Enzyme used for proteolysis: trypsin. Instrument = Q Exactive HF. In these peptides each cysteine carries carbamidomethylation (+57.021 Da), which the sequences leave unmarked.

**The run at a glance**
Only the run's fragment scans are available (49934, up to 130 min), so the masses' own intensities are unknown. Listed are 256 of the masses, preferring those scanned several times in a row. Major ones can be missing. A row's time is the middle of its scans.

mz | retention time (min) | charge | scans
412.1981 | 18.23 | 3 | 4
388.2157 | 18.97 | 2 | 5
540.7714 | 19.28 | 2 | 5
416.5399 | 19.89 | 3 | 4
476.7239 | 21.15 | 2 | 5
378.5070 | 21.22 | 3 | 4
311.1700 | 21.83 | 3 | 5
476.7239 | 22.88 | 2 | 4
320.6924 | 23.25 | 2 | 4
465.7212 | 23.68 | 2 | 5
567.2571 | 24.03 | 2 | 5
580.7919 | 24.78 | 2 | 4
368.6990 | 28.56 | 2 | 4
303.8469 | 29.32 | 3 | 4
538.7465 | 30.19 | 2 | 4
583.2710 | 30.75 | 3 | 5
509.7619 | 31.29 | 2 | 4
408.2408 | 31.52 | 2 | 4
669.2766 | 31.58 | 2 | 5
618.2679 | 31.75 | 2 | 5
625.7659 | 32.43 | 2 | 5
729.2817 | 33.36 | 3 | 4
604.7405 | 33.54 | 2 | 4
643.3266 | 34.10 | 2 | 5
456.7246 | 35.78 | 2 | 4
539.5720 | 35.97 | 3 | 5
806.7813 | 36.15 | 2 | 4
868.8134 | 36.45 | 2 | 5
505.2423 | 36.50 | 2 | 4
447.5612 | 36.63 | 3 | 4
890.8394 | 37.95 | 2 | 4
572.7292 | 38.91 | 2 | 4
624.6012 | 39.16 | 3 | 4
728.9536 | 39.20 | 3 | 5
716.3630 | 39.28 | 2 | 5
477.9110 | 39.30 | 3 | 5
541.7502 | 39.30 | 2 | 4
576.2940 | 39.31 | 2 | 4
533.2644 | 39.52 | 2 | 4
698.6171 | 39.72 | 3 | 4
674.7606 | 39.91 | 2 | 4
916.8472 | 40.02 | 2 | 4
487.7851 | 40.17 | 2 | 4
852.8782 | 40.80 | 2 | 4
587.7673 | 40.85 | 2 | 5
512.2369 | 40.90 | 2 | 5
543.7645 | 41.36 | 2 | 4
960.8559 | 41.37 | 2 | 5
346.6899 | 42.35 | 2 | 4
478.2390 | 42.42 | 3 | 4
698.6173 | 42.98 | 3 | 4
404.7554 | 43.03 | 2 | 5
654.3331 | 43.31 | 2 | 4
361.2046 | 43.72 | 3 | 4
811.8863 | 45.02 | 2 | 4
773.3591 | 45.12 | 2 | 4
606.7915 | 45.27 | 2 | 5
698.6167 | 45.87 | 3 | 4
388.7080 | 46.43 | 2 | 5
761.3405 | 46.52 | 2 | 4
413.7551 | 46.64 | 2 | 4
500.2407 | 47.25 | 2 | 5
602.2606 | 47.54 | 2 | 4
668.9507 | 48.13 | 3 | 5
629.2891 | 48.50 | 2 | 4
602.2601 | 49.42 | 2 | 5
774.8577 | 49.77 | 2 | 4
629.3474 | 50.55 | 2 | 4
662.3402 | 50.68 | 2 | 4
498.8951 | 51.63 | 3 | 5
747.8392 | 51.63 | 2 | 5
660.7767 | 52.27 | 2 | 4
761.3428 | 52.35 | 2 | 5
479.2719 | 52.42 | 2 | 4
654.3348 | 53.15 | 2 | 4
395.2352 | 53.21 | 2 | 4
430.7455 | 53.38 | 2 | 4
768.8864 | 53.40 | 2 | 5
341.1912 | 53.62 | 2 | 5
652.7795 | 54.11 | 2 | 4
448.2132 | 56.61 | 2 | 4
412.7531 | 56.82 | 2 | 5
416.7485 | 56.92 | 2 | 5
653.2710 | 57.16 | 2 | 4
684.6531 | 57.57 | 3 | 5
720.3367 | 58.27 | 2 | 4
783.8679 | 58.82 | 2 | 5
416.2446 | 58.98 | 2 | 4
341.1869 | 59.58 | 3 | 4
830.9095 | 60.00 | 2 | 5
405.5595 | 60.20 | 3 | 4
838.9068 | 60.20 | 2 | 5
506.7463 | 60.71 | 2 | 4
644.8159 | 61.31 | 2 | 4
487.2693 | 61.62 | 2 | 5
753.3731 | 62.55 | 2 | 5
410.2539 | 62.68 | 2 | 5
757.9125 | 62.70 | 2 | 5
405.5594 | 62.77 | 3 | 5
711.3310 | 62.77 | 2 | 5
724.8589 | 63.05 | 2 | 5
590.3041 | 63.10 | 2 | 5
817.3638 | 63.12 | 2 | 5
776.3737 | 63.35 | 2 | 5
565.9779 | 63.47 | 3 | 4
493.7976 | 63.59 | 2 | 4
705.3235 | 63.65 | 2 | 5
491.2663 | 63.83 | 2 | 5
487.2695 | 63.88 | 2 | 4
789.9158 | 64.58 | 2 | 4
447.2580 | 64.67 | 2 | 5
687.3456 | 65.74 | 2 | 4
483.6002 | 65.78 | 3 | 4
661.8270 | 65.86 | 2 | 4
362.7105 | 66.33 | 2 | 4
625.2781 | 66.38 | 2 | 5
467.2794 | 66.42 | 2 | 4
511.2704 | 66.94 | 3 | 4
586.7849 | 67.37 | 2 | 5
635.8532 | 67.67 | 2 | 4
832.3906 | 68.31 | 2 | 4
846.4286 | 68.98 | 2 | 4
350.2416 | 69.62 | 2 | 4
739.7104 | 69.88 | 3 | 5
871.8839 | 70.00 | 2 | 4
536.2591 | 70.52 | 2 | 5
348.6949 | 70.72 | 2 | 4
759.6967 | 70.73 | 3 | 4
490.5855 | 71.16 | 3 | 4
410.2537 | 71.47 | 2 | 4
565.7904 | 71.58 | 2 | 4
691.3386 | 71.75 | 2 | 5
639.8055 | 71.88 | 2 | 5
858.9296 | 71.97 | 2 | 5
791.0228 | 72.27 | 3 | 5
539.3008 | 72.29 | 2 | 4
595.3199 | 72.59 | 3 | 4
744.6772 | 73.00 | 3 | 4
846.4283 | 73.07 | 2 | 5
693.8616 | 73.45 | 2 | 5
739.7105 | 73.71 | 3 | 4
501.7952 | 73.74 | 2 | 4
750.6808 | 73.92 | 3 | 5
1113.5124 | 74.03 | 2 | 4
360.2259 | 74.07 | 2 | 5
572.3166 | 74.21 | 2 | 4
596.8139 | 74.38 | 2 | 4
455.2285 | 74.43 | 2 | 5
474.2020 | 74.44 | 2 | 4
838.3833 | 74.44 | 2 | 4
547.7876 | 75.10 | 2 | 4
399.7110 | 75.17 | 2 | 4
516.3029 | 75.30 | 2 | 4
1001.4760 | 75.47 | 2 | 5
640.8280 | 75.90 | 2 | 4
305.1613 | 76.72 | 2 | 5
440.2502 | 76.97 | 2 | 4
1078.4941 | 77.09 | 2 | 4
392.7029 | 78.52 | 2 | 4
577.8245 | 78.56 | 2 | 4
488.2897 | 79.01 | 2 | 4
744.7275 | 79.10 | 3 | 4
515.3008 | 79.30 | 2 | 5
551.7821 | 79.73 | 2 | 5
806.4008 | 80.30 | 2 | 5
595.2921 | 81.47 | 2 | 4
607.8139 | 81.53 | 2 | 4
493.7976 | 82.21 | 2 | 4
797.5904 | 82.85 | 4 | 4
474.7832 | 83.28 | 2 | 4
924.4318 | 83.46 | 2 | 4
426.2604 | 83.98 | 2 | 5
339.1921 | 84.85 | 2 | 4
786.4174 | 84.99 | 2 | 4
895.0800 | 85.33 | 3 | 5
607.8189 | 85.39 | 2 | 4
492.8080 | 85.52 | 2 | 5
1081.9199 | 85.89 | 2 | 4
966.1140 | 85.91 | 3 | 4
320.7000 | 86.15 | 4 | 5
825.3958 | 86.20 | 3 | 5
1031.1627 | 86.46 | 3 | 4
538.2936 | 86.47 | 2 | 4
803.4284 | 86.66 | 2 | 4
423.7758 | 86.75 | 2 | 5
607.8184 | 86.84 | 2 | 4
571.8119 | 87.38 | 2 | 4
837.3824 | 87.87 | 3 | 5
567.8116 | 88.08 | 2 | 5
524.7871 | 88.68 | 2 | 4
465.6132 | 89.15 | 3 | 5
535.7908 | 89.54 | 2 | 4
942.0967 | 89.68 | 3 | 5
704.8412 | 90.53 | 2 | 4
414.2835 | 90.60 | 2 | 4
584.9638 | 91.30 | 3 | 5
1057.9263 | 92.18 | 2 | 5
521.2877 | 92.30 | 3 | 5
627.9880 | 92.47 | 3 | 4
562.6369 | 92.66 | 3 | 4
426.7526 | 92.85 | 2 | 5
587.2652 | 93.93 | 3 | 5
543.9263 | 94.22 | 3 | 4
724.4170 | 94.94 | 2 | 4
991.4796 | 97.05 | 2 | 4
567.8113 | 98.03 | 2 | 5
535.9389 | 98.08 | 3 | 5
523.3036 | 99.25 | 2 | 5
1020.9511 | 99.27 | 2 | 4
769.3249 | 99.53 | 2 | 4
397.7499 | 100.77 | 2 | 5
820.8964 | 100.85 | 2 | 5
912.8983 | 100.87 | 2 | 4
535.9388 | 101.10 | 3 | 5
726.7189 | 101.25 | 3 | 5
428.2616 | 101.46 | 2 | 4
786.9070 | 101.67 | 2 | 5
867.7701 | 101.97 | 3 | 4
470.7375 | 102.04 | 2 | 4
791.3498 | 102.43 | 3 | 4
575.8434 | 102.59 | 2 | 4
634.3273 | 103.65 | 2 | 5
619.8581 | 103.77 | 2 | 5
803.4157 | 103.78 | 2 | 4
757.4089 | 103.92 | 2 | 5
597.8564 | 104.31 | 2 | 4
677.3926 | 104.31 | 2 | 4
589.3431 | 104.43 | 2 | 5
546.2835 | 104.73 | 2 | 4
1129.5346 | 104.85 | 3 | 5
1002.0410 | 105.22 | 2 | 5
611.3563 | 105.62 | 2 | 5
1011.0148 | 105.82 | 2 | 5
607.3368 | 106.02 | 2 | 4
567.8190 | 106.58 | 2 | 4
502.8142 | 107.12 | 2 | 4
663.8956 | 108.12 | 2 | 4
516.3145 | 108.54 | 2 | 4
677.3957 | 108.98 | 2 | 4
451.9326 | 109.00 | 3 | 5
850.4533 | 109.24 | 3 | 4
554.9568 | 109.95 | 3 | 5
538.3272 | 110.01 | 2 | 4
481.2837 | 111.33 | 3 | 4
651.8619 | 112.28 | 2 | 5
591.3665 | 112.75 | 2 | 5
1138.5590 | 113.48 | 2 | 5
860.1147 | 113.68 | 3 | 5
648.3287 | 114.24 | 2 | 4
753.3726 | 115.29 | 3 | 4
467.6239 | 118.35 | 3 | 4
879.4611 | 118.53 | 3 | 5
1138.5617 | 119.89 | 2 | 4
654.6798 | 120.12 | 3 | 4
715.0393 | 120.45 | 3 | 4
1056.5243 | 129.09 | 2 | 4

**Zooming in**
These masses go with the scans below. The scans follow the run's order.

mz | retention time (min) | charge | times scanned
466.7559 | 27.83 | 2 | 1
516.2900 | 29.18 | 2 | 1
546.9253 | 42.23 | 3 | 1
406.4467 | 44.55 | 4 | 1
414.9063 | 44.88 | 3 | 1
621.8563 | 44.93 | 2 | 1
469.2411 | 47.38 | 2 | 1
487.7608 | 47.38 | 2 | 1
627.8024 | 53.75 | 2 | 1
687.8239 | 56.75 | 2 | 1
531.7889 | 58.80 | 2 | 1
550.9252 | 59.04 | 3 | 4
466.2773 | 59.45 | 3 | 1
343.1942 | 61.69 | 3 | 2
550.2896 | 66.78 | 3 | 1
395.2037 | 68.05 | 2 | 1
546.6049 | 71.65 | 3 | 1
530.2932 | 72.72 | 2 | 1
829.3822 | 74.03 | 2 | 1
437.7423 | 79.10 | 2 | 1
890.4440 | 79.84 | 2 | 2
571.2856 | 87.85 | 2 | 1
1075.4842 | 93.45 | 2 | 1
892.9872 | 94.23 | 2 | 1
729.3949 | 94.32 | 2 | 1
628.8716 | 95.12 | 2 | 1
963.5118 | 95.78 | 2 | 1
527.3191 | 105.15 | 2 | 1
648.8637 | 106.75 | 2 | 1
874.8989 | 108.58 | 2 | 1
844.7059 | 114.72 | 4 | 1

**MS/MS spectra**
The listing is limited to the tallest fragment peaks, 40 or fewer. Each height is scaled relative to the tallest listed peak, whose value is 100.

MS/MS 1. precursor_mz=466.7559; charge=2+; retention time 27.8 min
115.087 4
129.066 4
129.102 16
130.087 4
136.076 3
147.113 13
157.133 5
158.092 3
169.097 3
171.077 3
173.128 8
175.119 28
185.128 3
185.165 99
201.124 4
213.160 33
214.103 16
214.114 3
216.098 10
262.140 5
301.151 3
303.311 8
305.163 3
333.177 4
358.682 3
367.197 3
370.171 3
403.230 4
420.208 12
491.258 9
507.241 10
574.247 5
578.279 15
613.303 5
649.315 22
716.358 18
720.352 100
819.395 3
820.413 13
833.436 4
Top candidate: VIAAASSADK - 99%
Matched peaks:
mz,ion
147.113,y1
262.140,y2
333.177,y3
420.208,y4
507.241,y5
578.279,y6
649.315,y7
720.352,y8
833.436,y9
213.160,b2
129.102,y1-H2O
130.087,y1-NH3
185.165,a2
157.133,internal-IA-CO
185.128,internal-IA
301.151,internal-AAAS

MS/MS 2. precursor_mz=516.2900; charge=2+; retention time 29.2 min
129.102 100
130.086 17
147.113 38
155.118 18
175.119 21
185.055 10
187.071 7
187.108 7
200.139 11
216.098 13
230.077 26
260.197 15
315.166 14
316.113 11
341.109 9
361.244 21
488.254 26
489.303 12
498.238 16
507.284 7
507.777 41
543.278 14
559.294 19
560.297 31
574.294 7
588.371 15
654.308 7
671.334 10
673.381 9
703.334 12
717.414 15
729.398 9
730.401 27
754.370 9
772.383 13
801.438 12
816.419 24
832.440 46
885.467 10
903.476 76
Top candidate: KADEVQTLK - 99%
Matched peaks:
mz,ion
147.113,y1
260.197,y2
361.244,y3
489.303,y4
588.371,y5
717.414,y6
832.440,y7
903.476,y8
200.139,b2
315.166,b3
543.278,b5
671.334,b6
772.383,b7
885.467,b8
129.102,y1-H2O
130.086,y1-NH3
654.308,b6-NH3
754.370,b7-H2O
507.284,precursor-H2O 2+
507.777,precursor-NH3 2+
187.071,internal-AD
316.113,internal-ADE

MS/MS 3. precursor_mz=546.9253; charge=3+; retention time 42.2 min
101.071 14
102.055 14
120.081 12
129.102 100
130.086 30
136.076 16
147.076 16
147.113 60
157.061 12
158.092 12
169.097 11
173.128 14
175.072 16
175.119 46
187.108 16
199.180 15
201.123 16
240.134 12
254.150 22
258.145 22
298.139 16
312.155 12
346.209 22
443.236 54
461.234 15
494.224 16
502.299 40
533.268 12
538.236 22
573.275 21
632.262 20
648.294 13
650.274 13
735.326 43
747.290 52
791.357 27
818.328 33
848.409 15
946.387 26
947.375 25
Top candidate: unassigned

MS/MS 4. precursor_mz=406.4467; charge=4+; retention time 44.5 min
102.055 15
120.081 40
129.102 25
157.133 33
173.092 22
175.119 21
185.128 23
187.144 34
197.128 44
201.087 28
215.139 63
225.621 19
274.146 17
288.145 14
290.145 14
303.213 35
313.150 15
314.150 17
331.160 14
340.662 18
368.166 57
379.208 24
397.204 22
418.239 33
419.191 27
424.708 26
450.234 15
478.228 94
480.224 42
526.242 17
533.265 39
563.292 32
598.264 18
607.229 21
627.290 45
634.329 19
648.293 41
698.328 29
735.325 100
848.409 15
Top candidate: SKDFPAEISDDDRK - 99%
Matched peaks:
mz,ion
303.213,y2
418.239,y3
533.265,y4
648.293,y5
735.325,y6
368.166,y6 2+
848.409,y7
424.708,y7 2+
331.160,b3
478.228,b4
288.145,b5 2+
129.102,y1-H2O
480.224,y8-H2O 2+
313.150,b3-H2O
450.234,a4
173.092,internal-AE-CO
201.087,internal-AE
102.055,imm E
120.081,imm F

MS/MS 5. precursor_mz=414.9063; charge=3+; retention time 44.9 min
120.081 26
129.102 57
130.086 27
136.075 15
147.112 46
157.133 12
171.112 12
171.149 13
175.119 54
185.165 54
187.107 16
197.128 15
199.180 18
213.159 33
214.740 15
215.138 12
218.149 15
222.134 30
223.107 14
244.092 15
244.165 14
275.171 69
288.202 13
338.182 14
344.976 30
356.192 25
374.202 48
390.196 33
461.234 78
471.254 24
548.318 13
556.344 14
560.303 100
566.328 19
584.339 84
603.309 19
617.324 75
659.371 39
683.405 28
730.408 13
Top candidate: KGSTPLVVADGAK - 99%
Matched peaks:
mz,ion
147.112,y1
218.149,y2
275.171,y3
390.196,y4
461.234,y5
560.303,y6
659.371,y7
374.202,b4
471.254,b5
584.339,b6
683.405,b7
129.102,y1-H2O
130.086,y1-NH3
356.192,b4-H2O
566.328,b6-H2O
556.344,a6
171.112,internal-VA
185.165,internal-LV-CO
213.159,internal-LV
244.092,internal-ADG

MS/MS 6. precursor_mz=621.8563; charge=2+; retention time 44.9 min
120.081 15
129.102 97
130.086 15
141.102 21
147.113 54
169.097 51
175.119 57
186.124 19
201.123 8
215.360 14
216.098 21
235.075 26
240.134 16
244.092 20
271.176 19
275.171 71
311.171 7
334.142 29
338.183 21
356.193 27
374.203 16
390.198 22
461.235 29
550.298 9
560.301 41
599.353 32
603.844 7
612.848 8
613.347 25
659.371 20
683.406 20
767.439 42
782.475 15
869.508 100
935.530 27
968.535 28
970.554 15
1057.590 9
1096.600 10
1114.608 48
Same neutral mass as scan 5, at another charge and at about the same time. Shared peaks include that scan's b4, b7, y1, y3, y4, y5, y6 and y7.
Top candidate: KGSTPLVVADGAK - 99%
Matched peaks:
mz,ion
147.113,y1
275.171,y3
390.198,y4
461.235,y5
560.301,y6
659.371,y7
869.508,y9
970.554,y10
1057.590,y11
1114.608,y12
186.124,b2
374.203,b4
683.406,b7
782.475,b8
968.535,b10
1096.600,b12
129.102,y1-H2O
130.086,y1-NH3
201.123,y2-NH3
169.097,b2-NH3
356.193,b4-H2O
612.848,precursor-H2O 2+
613.347,precursor-NH3 2+
244.092,internal-ADG

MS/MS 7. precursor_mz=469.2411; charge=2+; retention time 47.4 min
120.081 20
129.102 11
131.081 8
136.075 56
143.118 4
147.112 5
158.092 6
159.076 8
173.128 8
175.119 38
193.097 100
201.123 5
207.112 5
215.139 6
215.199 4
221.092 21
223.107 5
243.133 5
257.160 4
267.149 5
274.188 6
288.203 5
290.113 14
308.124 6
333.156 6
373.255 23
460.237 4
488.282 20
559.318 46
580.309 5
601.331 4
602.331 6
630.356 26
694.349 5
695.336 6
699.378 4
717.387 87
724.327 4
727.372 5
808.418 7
Top candidate: GYSAADVVR - 99%
Matched peaks:
mz,ion
175.119,y1
274.188,y2
373.255,y3
488.282,y4
559.318,y5
630.356,y6
717.387,y7
221.092,b2
308.124,b3
158.092,y1-NH3
257.160,y2-NH3
699.378,y7-H2O
290.113,b3-H2O
193.097,a2
460.237,precursor-H2O 2+
131.081,internal-SA-CO
159.076,internal-SA
136.075,imm Y

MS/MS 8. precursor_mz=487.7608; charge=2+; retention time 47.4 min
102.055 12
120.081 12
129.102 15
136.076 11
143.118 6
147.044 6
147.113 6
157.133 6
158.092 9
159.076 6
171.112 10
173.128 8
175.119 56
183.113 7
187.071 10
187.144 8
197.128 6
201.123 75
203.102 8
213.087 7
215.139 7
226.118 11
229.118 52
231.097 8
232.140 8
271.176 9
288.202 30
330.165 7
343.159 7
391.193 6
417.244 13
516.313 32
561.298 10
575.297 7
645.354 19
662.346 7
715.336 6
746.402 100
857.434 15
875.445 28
Top candidate: VETEVEIR - 99%
Matched peaks:
mz,ion
175.119,y1
288.202,y2
417.244,y3
516.313,y4
645.354,y5
746.402,y6
875.445,y7
229.118,b2
330.165,b3
158.092,y1-NH3
271.176,y2-NH3
857.434,y7-H2O
201.123,a2
203.102,internal-ET-CO
213.087,internal-ET-H2O
231.097,internal-ET
102.055,imm E

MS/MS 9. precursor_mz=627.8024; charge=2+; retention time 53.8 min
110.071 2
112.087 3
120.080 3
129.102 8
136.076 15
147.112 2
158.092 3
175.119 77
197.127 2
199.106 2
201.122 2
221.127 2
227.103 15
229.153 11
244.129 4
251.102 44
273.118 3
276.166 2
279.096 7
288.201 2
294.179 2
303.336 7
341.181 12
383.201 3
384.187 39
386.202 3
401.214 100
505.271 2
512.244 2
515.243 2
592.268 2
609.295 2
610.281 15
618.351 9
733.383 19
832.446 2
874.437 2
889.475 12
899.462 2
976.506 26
Top candidate: DYSGVDLQTTR - 99%
Matched peaks:
mz,ion
175.119,y1
276.166,y2
505.271,y4
618.351,y5
733.383,y6
832.446,y7
889.475,y8
976.506,y9
279.096,b2
158.092,y1-NH3
251.102,a2
244.129,internal-SGV
112.087,imm R-NH3
136.076,imm Y

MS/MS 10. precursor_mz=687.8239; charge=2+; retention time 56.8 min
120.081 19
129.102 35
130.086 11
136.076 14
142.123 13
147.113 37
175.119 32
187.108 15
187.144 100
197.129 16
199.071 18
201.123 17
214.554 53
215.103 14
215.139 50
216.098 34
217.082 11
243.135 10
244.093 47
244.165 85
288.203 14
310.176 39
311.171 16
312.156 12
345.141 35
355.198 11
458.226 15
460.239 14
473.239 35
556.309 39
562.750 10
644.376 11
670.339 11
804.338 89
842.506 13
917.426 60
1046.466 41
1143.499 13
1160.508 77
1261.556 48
Top candidate: ITNEIDSEYYK - 99%
Matched peaks:
mz,ion
147.113,y1
310.176,y2
473.239,y3
804.338,y6
917.426,y7
1046.466,y8
1160.508,y9
1261.556,y10
215.139,b2
458.226,b4
129.102,y1-H2O
130.086,y1-NH3
197.129,b2-H2O
311.171,b3-H2O
312.156,b3-NH3
187.144,a2
199.071,internal-SE-H2O
216.098,internal-TN
217.082,internal-SE
243.135,internal-EI
244.093,internal-NE
345.141,internal-TNE
136.076,imm Y

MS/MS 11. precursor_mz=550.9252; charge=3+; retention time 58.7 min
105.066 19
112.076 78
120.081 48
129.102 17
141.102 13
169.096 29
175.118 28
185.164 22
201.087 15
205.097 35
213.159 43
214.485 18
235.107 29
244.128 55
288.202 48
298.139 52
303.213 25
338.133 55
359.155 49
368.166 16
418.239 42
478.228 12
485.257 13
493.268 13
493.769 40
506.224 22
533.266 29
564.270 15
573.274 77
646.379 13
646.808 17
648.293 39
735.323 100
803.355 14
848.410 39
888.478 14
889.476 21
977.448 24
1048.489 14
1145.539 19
Top candidate: SK(fo)DFPAEISDDDRK - 35%; else S(fo)KDFPAEISDDDRK - 30%; else (fo)-SKDFPAEISDDDRK - 25%
Matched peaks, taking the likeliest candidate:
mz,ion
303.213,y2
418.239,y3
533.266,y4
648.293,y5
735.323,y6
368.166,y6 2+
848.410,y7
977.448,y8
1048.489,y9
1145.539,y10
573.274,y10 2+
646.808,y11 2+
244.128,b2
359.155,b3
506.224,b4
803.355,b7
129.102,y1-H2O
564.270,y10-H2O 2+
478.228,a4
141.102,internal-PA-CO
169.096,internal-PA
201.087,internal-AE
298.139,internal-PAE
120.081,imm F

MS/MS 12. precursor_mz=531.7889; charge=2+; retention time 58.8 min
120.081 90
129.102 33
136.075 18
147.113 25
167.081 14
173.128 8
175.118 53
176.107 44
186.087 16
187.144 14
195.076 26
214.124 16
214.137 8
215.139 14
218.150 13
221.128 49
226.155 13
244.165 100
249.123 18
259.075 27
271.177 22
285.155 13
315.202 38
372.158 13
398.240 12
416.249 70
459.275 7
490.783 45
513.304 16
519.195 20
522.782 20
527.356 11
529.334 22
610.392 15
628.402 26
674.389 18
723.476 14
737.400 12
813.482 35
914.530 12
Top candidate: QM(ox)IM(ox)VLAPK - 85%
Matched peaks:
mz,ion
147.113,y1
244.165,y2
315.202,y3
527.356,y5
674.389,y6
129.102,y1-H2O
226.155,y2-H2O
610.392,y6-CH4SO
723.476,y7-CH4SO
259.075,b2-NH3
372.158,b3-NH3
519.195,b4-NH3
522.782,precursor-H2O 2+

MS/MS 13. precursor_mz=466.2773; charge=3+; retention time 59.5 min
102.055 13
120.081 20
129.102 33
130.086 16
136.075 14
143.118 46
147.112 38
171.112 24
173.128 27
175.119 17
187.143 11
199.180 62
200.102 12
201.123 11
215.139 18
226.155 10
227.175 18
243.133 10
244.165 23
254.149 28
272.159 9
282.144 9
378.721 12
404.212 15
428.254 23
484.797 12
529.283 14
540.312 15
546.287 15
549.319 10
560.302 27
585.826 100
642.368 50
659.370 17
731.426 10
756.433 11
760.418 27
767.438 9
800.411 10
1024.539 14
Top candidate: ILLTRPAVEAGEK - 95%
Matched peaks:
mz,ion
147.112,y1
404.212,y4
800.411,y8
529.283,y10 2+
585.826,y11 2+
642.368,y12 2+
227.175,b2
129.102,y1-H2O
130.086,y1-NH3
199.180,a2
102.055,imm E

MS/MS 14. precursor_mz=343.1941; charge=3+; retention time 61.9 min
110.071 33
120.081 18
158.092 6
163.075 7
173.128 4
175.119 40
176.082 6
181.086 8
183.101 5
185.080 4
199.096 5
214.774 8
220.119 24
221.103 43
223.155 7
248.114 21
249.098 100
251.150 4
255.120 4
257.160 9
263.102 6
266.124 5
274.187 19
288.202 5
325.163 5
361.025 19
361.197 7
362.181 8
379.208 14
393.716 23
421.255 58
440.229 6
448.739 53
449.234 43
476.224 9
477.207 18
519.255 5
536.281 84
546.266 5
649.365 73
Top candidate: LQHIDFVR - 99%
Matched peaks:
mz,ion
175.119,y1
274.187,y2
421.255,y3
536.281,y4
649.365,y5
393.716,y6 2+
379.208,b3
158.092,y1-NH3
257.160,y2-NH3
519.255,y4-NH3
448.739,y7-H2O 2+
449.234,y7-NH3 2+
361.197,b3-H2O
362.181,b3-NH3
223.155,internal-HI-CO
251.150,internal-HI
263.102,internal-DF
266.124,internal-QH
110.071,imm H
120.081,imm F

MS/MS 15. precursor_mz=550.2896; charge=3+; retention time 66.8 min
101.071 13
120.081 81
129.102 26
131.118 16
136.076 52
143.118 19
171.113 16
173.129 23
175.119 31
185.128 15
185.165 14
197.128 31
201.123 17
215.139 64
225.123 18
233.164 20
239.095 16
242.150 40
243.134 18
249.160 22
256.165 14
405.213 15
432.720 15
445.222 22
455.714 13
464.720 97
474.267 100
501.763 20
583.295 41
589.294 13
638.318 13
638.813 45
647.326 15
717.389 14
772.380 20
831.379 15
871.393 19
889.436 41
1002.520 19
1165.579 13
Top candidate: EIIQYIGDKDPTTR - 99%
Matched peaks:
mz,ion
175.119,y1
474.267,y4
589.294,y5
717.389,y6
889.436,y8
445.222,y8 2+
1002.520,y9
501.763,y9 2+
1165.579,y10
583.295,y10 2+
647.326,y11 2+
243.134,b2
638.318,y11-H2O 2+
638.813,y11-NH3 2+
225.123,b2-H2O
215.139,a2
143.118,internal-IG-CO
171.113,internal-IG
242.150,internal-IQ
405.213,internal-IQY
101.071,imm Q
136.076,imm Y

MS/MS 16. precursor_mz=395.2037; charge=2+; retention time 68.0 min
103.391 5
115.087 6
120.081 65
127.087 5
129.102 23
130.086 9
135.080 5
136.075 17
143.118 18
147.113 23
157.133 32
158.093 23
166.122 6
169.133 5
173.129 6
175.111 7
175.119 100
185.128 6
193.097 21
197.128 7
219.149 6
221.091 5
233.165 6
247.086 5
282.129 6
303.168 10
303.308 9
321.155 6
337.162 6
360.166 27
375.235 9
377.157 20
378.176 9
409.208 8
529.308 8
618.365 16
Top candidate: none found

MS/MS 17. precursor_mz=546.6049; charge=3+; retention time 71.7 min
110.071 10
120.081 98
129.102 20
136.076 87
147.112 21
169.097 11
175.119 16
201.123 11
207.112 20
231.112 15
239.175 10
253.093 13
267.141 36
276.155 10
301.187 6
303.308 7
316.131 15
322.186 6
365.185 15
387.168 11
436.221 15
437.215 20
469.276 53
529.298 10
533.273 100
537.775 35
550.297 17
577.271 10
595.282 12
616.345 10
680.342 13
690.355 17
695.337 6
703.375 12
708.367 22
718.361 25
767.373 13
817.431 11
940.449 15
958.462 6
Top candidate: IAHDISAYSFPAM(ox)AK - 99%
Matched peaks:
mz,ion
147.112,y1
365.185,y3
436.221,y4
533.273,y5
267.141,y5 2+
680.342,y6
767.373,y7
322.186,b3
437.215,b4
550.297,b5
708.367,b7
958.462,b9
129.102,y1-H2O
201.123,y2-NH3
301.187,y3-CH4SO
469.276,y5-CH4SO
616.345,y6-CH4SO
703.375,y7-CH4SO
690.355,b7-H2O
940.449,b9-H2O
169.097,internal-PA
253.093,internal-HD
316.131,internal-PAM(ox)
387.168,internal-PAM(ox)A
110.071,imm H
120.081,imm F
136.076,imm Y

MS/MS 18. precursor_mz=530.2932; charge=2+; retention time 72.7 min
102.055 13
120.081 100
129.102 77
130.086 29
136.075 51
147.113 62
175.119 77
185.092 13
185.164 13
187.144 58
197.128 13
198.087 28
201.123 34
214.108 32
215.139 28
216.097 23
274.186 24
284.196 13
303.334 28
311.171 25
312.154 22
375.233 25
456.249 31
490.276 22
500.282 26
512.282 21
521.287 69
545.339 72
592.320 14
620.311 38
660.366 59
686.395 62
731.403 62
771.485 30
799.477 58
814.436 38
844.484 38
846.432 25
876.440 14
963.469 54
Top candidate: QSLADGLSIR - 99%
Matched peaks:
mz,ion
175.119,y1
375.233,y3
545.339,y5
660.366,y6
731.403,y7
844.484,y8
216.097,b2
198.087,b2-H2O
311.171,b3-H2O
312.154,b3-NH3
521.287,precursor-H2O 2+

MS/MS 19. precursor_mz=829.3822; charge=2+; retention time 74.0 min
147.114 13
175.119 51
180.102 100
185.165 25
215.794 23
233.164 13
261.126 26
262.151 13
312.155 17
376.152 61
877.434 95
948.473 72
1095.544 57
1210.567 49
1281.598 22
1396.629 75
Top candidate: IM(ox)DADFASETANLSR isolated at M+1 - 99%
Matched peaks:
mz,ion
175.119,y1
262.151,y2
877.434,y8
948.473,y9
1095.544,y10
1210.567,y11
1281.598,y12
1396.629,y13
261.126,b2
376.152,b3
312.155,b3-CH4SO

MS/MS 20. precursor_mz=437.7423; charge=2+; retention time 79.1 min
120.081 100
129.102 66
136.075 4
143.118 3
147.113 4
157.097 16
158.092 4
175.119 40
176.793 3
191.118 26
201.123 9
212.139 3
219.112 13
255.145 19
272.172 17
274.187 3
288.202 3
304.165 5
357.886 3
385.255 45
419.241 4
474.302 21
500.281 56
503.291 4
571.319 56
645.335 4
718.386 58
Top candidate: GVFADLPR - 99%
Matched peaks:
mz,ion
175.119,y1
272.172,y2
385.255,y3
500.281,y4
571.319,y5
718.386,y6
157.097,b2
304.165,b3
158.092,y1-NH3
255.145,y2-NH3
129.102,a2
191.118,internal-FA-CO
219.112,internal-FA
120.081,imm F

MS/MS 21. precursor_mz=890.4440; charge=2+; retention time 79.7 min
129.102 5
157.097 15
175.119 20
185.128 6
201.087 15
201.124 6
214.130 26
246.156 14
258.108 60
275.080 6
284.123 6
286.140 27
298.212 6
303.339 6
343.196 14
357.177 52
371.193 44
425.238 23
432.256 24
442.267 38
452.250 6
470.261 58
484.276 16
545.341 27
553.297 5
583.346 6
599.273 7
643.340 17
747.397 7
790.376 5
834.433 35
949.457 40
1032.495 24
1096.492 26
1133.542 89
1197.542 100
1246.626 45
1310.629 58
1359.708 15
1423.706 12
Top candidate: VGEALITM(ox)DSSDISVAR - 99%
Matched peaks:
mz,ion
175.119,y1
246.156,y2
432.256,y4
545.341,y5
747.397,y7
834.433,y8
949.457,y9
1096.492,y10
1197.542,y11
599.273,y11 2+
1310.629,y12
1423.706,y13
157.097,b2
286.140,b3
357.177,b4
470.261,b5
583.346,b6
643.340,y6-NH3
1032.495,y10-CH4SO
1133.542,y11-CH4SO
1246.626,y12-CH4SO
1359.708,y13-CH4SO
452.250,b5-H2O
129.102,a2
442.267,a5
185.128,internal-AL
201.087,internal-EA
201.124,internal-IS
258.108,internal-GEA
298.212,internal-ALI
371.193,internal-GEAL

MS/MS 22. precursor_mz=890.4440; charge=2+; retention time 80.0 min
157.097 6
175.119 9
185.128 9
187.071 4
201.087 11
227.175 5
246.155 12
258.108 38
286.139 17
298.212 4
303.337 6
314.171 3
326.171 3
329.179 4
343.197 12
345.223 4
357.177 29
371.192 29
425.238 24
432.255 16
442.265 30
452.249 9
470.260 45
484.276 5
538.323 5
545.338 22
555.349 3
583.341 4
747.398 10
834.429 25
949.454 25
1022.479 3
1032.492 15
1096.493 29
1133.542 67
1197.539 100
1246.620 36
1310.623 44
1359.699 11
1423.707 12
The same precursor as scan 21 and at about the same time. Shared peaks include scan 21's y5, y7, y8, y9, y10, y11, y12 and y13.
Top candidate: VGEALITM(ox)DSSDISVAR - 99%
Matched peaks:
mz,ion
175.119,y1
246.155,y2
345.223,y3
432.255,y4
545.338,y5
747.398,y7
834.429,y8
949.454,y9
1096.493,y10
1197.539,y11
1310.623,y12
1423.707,y13
157.097,b2
286.139,b3
357.177,b4
470.260,b5
583.341,b6
1032.492,y10-CH4SO
1133.542,y11-CH4SO
1246.620,y12-CH4SO
452.249,b5-H2O
329.179,a4
442.265,a5
555.349,a6
185.128,internal-AL
187.071,internal-GE
201.087,internal-EA
227.175,internal-LI
258.108,internal-GEA
298.212,internal-ALI
314.171,internal-EAL
371.192,internal-GEAL

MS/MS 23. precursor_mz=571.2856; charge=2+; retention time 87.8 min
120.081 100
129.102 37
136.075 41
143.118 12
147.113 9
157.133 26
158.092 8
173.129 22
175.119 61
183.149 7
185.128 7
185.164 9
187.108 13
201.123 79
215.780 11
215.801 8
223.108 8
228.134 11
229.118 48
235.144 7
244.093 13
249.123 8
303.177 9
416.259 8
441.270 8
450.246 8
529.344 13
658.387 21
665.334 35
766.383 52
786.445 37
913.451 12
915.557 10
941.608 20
Top candidate: DLFTSQFGAR - 99%
Matched peaks:
mz,ion
175.119,y1
303.177,y3
450.246,y4
665.334,y6
766.383,y7
913.451,y8
229.118,b2
158.092,y1-NH3
201.123,a2
249.123,internal-FT
120.081,imm F
Further peaks fit a co-eluting peptide: GEGIQELLQR, charge 2, m/z 571.81; its peaks: b3 244.093, y3 416.259, y4 529.344, y5 658.387, y6 786.445

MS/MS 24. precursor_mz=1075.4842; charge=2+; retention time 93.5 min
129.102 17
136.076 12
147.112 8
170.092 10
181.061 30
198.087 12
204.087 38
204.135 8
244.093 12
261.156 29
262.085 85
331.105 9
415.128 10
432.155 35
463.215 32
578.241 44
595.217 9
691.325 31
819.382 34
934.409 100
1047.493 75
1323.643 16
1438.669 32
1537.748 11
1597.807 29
Top candidate: NM(ox)STYVDYIIN(deam)QIDSDNK - 98%
Matched peaks:
mz,ion
147.112,y1
261.156,y2
463.215,y4
578.241,y5
691.325,y6
819.382,y7
934.409,y8
1047.493,y9
1323.643,y11
1438.669,y12
1537.748,y13
262.085,b2
129.102,y1-H2O
198.087,b2-CH4SO
331.105,b3-H2O
432.155,b4-H2O
595.217,b5-H2O
244.093,internal-N(deam)Q
136.076,imm Y

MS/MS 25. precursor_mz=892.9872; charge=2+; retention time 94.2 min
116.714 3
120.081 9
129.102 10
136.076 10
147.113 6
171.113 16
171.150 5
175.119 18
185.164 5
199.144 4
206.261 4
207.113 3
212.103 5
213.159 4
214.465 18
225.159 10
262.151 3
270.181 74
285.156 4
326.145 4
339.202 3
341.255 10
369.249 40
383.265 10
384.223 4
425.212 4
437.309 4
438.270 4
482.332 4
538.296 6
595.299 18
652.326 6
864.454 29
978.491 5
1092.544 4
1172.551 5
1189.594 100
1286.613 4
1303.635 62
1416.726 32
Top candidate: GIVVINPNNPTGALYSR - 99%
Matched peaks:
mz,ion
175.119,y1
262.151,y2
425.212,y3
538.296,y4
864.454,y8
978.491,y9
1092.544,y10
1189.594,y11
595.299,y11 2+
1303.635,y12
652.326,y12 2+
1416.726,y13
171.113,b2
270.181,b3
369.249,b4
482.332,b5
1286.613,y12-NH3
341.255,a4
171.150,internal-VV-CO
185.164,internal-IV-CO
199.144,internal-VV
212.103,internal-NP
213.159,internal-IV
326.145,internal-NPN
136.076,imm Y

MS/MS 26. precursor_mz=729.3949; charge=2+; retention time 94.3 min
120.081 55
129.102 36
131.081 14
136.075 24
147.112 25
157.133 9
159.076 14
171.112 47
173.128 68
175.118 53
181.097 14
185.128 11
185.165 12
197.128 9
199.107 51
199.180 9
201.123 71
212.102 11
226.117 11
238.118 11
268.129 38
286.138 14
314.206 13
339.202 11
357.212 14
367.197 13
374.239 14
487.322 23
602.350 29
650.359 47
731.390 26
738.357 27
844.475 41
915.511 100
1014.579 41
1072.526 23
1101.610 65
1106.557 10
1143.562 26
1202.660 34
Top candidate: GTPTSVALEDLNLK - 99%
Matched peaks:
mz,ion
147.112,y1
374.239,y3
487.322,y4
602.350,y5
731.390,y6
844.475,y7
915.511,y8
1014.579,y9
1101.610,y10
1202.660,y11
650.359,y12 2+
159.076,b2
129.102,y1-H2O
357.212,y3-NH3
238.118,b3-H2O
131.081,a2
157.133,internal-AL-CO
171.112,internal-VA
181.097,internal-TP-H2O
185.128,internal-AL
199.107,internal-TP
268.129,internal-PTS-H2O
286.138,internal-PTS

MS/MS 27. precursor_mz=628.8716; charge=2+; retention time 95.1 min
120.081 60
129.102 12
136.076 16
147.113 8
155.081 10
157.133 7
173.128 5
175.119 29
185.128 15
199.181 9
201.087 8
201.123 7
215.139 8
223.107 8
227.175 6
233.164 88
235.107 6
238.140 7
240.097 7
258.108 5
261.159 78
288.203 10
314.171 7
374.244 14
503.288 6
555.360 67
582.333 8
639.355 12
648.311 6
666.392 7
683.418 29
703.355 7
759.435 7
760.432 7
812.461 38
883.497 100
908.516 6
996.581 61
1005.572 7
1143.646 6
Top candidate: LFIAEQPGLIR - 99%
Matched peaks:
mz,ion
175.119,y1
288.203,y2
555.360,y5
683.418,y6
812.461,y7
883.497,y8
996.581,y9
1143.646,y10
261.159,b2
374.244,b3
666.392,y6-NH3
233.164,a2
155.081,internal-PG
157.133,internal-IA-CO
185.128,internal-IA
199.181,internal-LI-CO
201.087,internal-AE
227.175,internal-LI
240.097,internal-EQ-H2O
258.108,internal-EQ
314.171,internal-IAE
120.081,imm F

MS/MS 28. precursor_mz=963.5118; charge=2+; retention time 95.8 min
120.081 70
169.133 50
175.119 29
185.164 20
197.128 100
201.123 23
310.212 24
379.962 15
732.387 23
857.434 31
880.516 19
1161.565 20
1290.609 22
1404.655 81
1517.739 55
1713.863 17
Top candidate: VIPVINENDTVVTDEIR - 99%
Matched peaks:
mz,ion
175.119,y1
732.387,y6
1161.565,y10
1290.609,y11
1404.655,y12
1517.739,y13
1713.863,y15
857.434,y15 2+
310.212,b3
185.164,a2
169.133,internal-PV-CO
197.128,internal-PV
201.123,internal-TV

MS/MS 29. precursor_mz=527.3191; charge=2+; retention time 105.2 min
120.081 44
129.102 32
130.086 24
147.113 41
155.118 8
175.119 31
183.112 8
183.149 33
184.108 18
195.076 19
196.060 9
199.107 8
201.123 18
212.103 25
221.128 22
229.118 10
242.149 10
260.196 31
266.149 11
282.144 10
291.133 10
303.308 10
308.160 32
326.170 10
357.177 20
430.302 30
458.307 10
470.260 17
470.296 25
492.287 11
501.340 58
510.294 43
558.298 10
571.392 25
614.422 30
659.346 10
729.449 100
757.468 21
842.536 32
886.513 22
Top candidate: NPLDIAGLLK - 99%
Matched peaks:
mz,ion
147.113,y1
260.196,y2
430.302,y4
501.340,y5
614.422,y6
729.449,y7
842.536,y8
470.296,y9 2+
212.103,b2
129.102,y1-H2O
130.086,y1-NH3
195.076,b2-NH3
308.160,b3-NH3
184.108,a2
201.123,internal-LD-CO
229.118,internal-LD
242.149,internal-IAG
326.170,internal-PLD
357.177,internal-DIAG
510.294,internal-PLDIA

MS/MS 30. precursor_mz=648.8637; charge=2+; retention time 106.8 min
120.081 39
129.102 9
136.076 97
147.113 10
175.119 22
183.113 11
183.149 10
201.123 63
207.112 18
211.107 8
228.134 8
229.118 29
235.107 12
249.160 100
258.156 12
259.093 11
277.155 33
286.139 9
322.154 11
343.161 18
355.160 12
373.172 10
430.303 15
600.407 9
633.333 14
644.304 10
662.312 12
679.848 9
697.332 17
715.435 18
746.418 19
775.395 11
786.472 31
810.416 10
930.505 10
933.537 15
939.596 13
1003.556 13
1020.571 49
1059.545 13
Top candidate: LYSFADAVALVK - 99%
Matched peaks:
mz,ion
147.113,y1
430.303,y4
600.407,y6
715.435,y7
786.472,y8
933.537,y9
1020.571,y10
277.155,b2
129.102,y1-H2O
249.160,a2
207.112,internal-SF-CO
235.107,internal-SF
286.139,internal-DAV
120.081,imm F
136.076,imm Y

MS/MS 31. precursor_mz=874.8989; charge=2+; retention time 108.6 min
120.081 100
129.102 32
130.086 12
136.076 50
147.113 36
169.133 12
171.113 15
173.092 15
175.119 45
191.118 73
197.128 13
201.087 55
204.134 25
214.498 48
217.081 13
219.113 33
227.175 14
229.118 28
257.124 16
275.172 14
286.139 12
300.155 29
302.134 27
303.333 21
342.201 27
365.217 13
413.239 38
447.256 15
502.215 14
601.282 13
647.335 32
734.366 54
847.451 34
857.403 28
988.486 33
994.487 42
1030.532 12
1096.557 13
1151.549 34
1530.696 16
Top candidate: AFTDYYSNFGFAFAK - 65%
Matched peaks:
mz,ion
147.113,y1
365.217,y3
988.486,y9
1151.549,y10
1530.696,y13
219.113,b2
129.102,y1-H2O
130.086,y1-NH3
191.118,a2
120.081,imm F
136.076,imm Y

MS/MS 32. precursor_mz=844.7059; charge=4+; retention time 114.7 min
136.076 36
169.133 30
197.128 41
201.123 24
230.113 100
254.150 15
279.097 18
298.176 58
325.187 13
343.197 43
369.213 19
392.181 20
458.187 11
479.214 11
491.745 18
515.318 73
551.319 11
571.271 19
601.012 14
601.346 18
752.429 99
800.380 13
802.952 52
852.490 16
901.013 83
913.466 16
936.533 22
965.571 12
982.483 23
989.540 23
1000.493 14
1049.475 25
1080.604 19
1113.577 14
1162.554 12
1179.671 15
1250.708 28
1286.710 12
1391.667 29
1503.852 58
Top candidate: TQLPSGSELSLYDIAPVTPGVAVDLSHIPTAVK - 99%
Matched peaks:
mz,ion
515.318,y5
852.490,y8
965.571,y9
1080.604,y10
1179.671,y11
1250.708,y12
1503.852,y15
752.429,y15 2+
802.952,y16 2+
901.013,y18 2+
601.012,y18 3+
936.533,y19 2+
230.113,b2
343.197,b3
800.380,b8
913.466,b9
1000.493,b10
1113.577,b11
1391.667,b13
201.123,y4-NH3 2+
325.187,b3-H2O
982.483,b10-H2O
169.133,internal-PV-CO
197.128,internal-PV
254.150,internal-PGV
279.097,internal-YD
298.176,internal-LPS
369.213,internal-APVT
392.181,internal-LYD
458.187,internal-PSGSE
479.214,internal-SLYD
551.319,internal-PVTPGV
571.271,internal-PSGSEL
136.076,imm Y
601.346,y18 3+ iso1

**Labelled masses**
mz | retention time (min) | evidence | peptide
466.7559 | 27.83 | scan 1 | VIAAASSADK
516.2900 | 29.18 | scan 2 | KADEVQTLK
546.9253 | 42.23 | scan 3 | unlabelled
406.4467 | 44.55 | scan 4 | SKDFPAEISDDDRK
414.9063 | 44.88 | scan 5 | KGSTPLVVADGAK
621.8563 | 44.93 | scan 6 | KGSTPLVVADGAK
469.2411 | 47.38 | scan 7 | GYSAADVVR
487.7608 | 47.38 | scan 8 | VETEVEIR
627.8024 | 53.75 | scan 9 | DYSGVDLQTTR
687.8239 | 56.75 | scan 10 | ITNEIDSEYYK
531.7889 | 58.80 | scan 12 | QM(ox)IM(ox)VLAPK
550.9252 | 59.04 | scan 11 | SK(fo)DFPAEISDDDRK (site uncertain)
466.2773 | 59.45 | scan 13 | ILLTRPAVEAGEK
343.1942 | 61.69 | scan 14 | LQHIDFVR
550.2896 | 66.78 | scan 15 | EIIQYIGDKDPTTR
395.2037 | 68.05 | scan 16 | unlabelled
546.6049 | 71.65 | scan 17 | IAHDISAYSFPAM(ox)AK
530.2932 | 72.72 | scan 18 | QSLADGLSIR
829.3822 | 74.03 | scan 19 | IM(ox)DADFASETANLSR isolated at M+1
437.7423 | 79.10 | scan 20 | GVFADLPR
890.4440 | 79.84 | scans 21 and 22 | VGEALITM(ox)DSSDISVAR
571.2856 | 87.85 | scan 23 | DLFTSQFGAR
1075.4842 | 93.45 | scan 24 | NM(ox)STYVDYIIN(deam)QIDSDNK
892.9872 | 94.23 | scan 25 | GIVVINPNNPTGALYSR
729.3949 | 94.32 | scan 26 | GTPTSVALEDLNLK
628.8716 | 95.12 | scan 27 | LFIAEQPGLIR
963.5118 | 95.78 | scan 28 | VIPVINENDTVVTDEIR
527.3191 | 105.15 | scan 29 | NPLDIAGLLK
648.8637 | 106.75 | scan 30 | LYSFADAVALVK
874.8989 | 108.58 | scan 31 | AFTDYYSNFGFAFAK (uncertain)
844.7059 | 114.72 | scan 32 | TQLPSGSELSLYDIAPVTPGVAVDLSHIPTAVK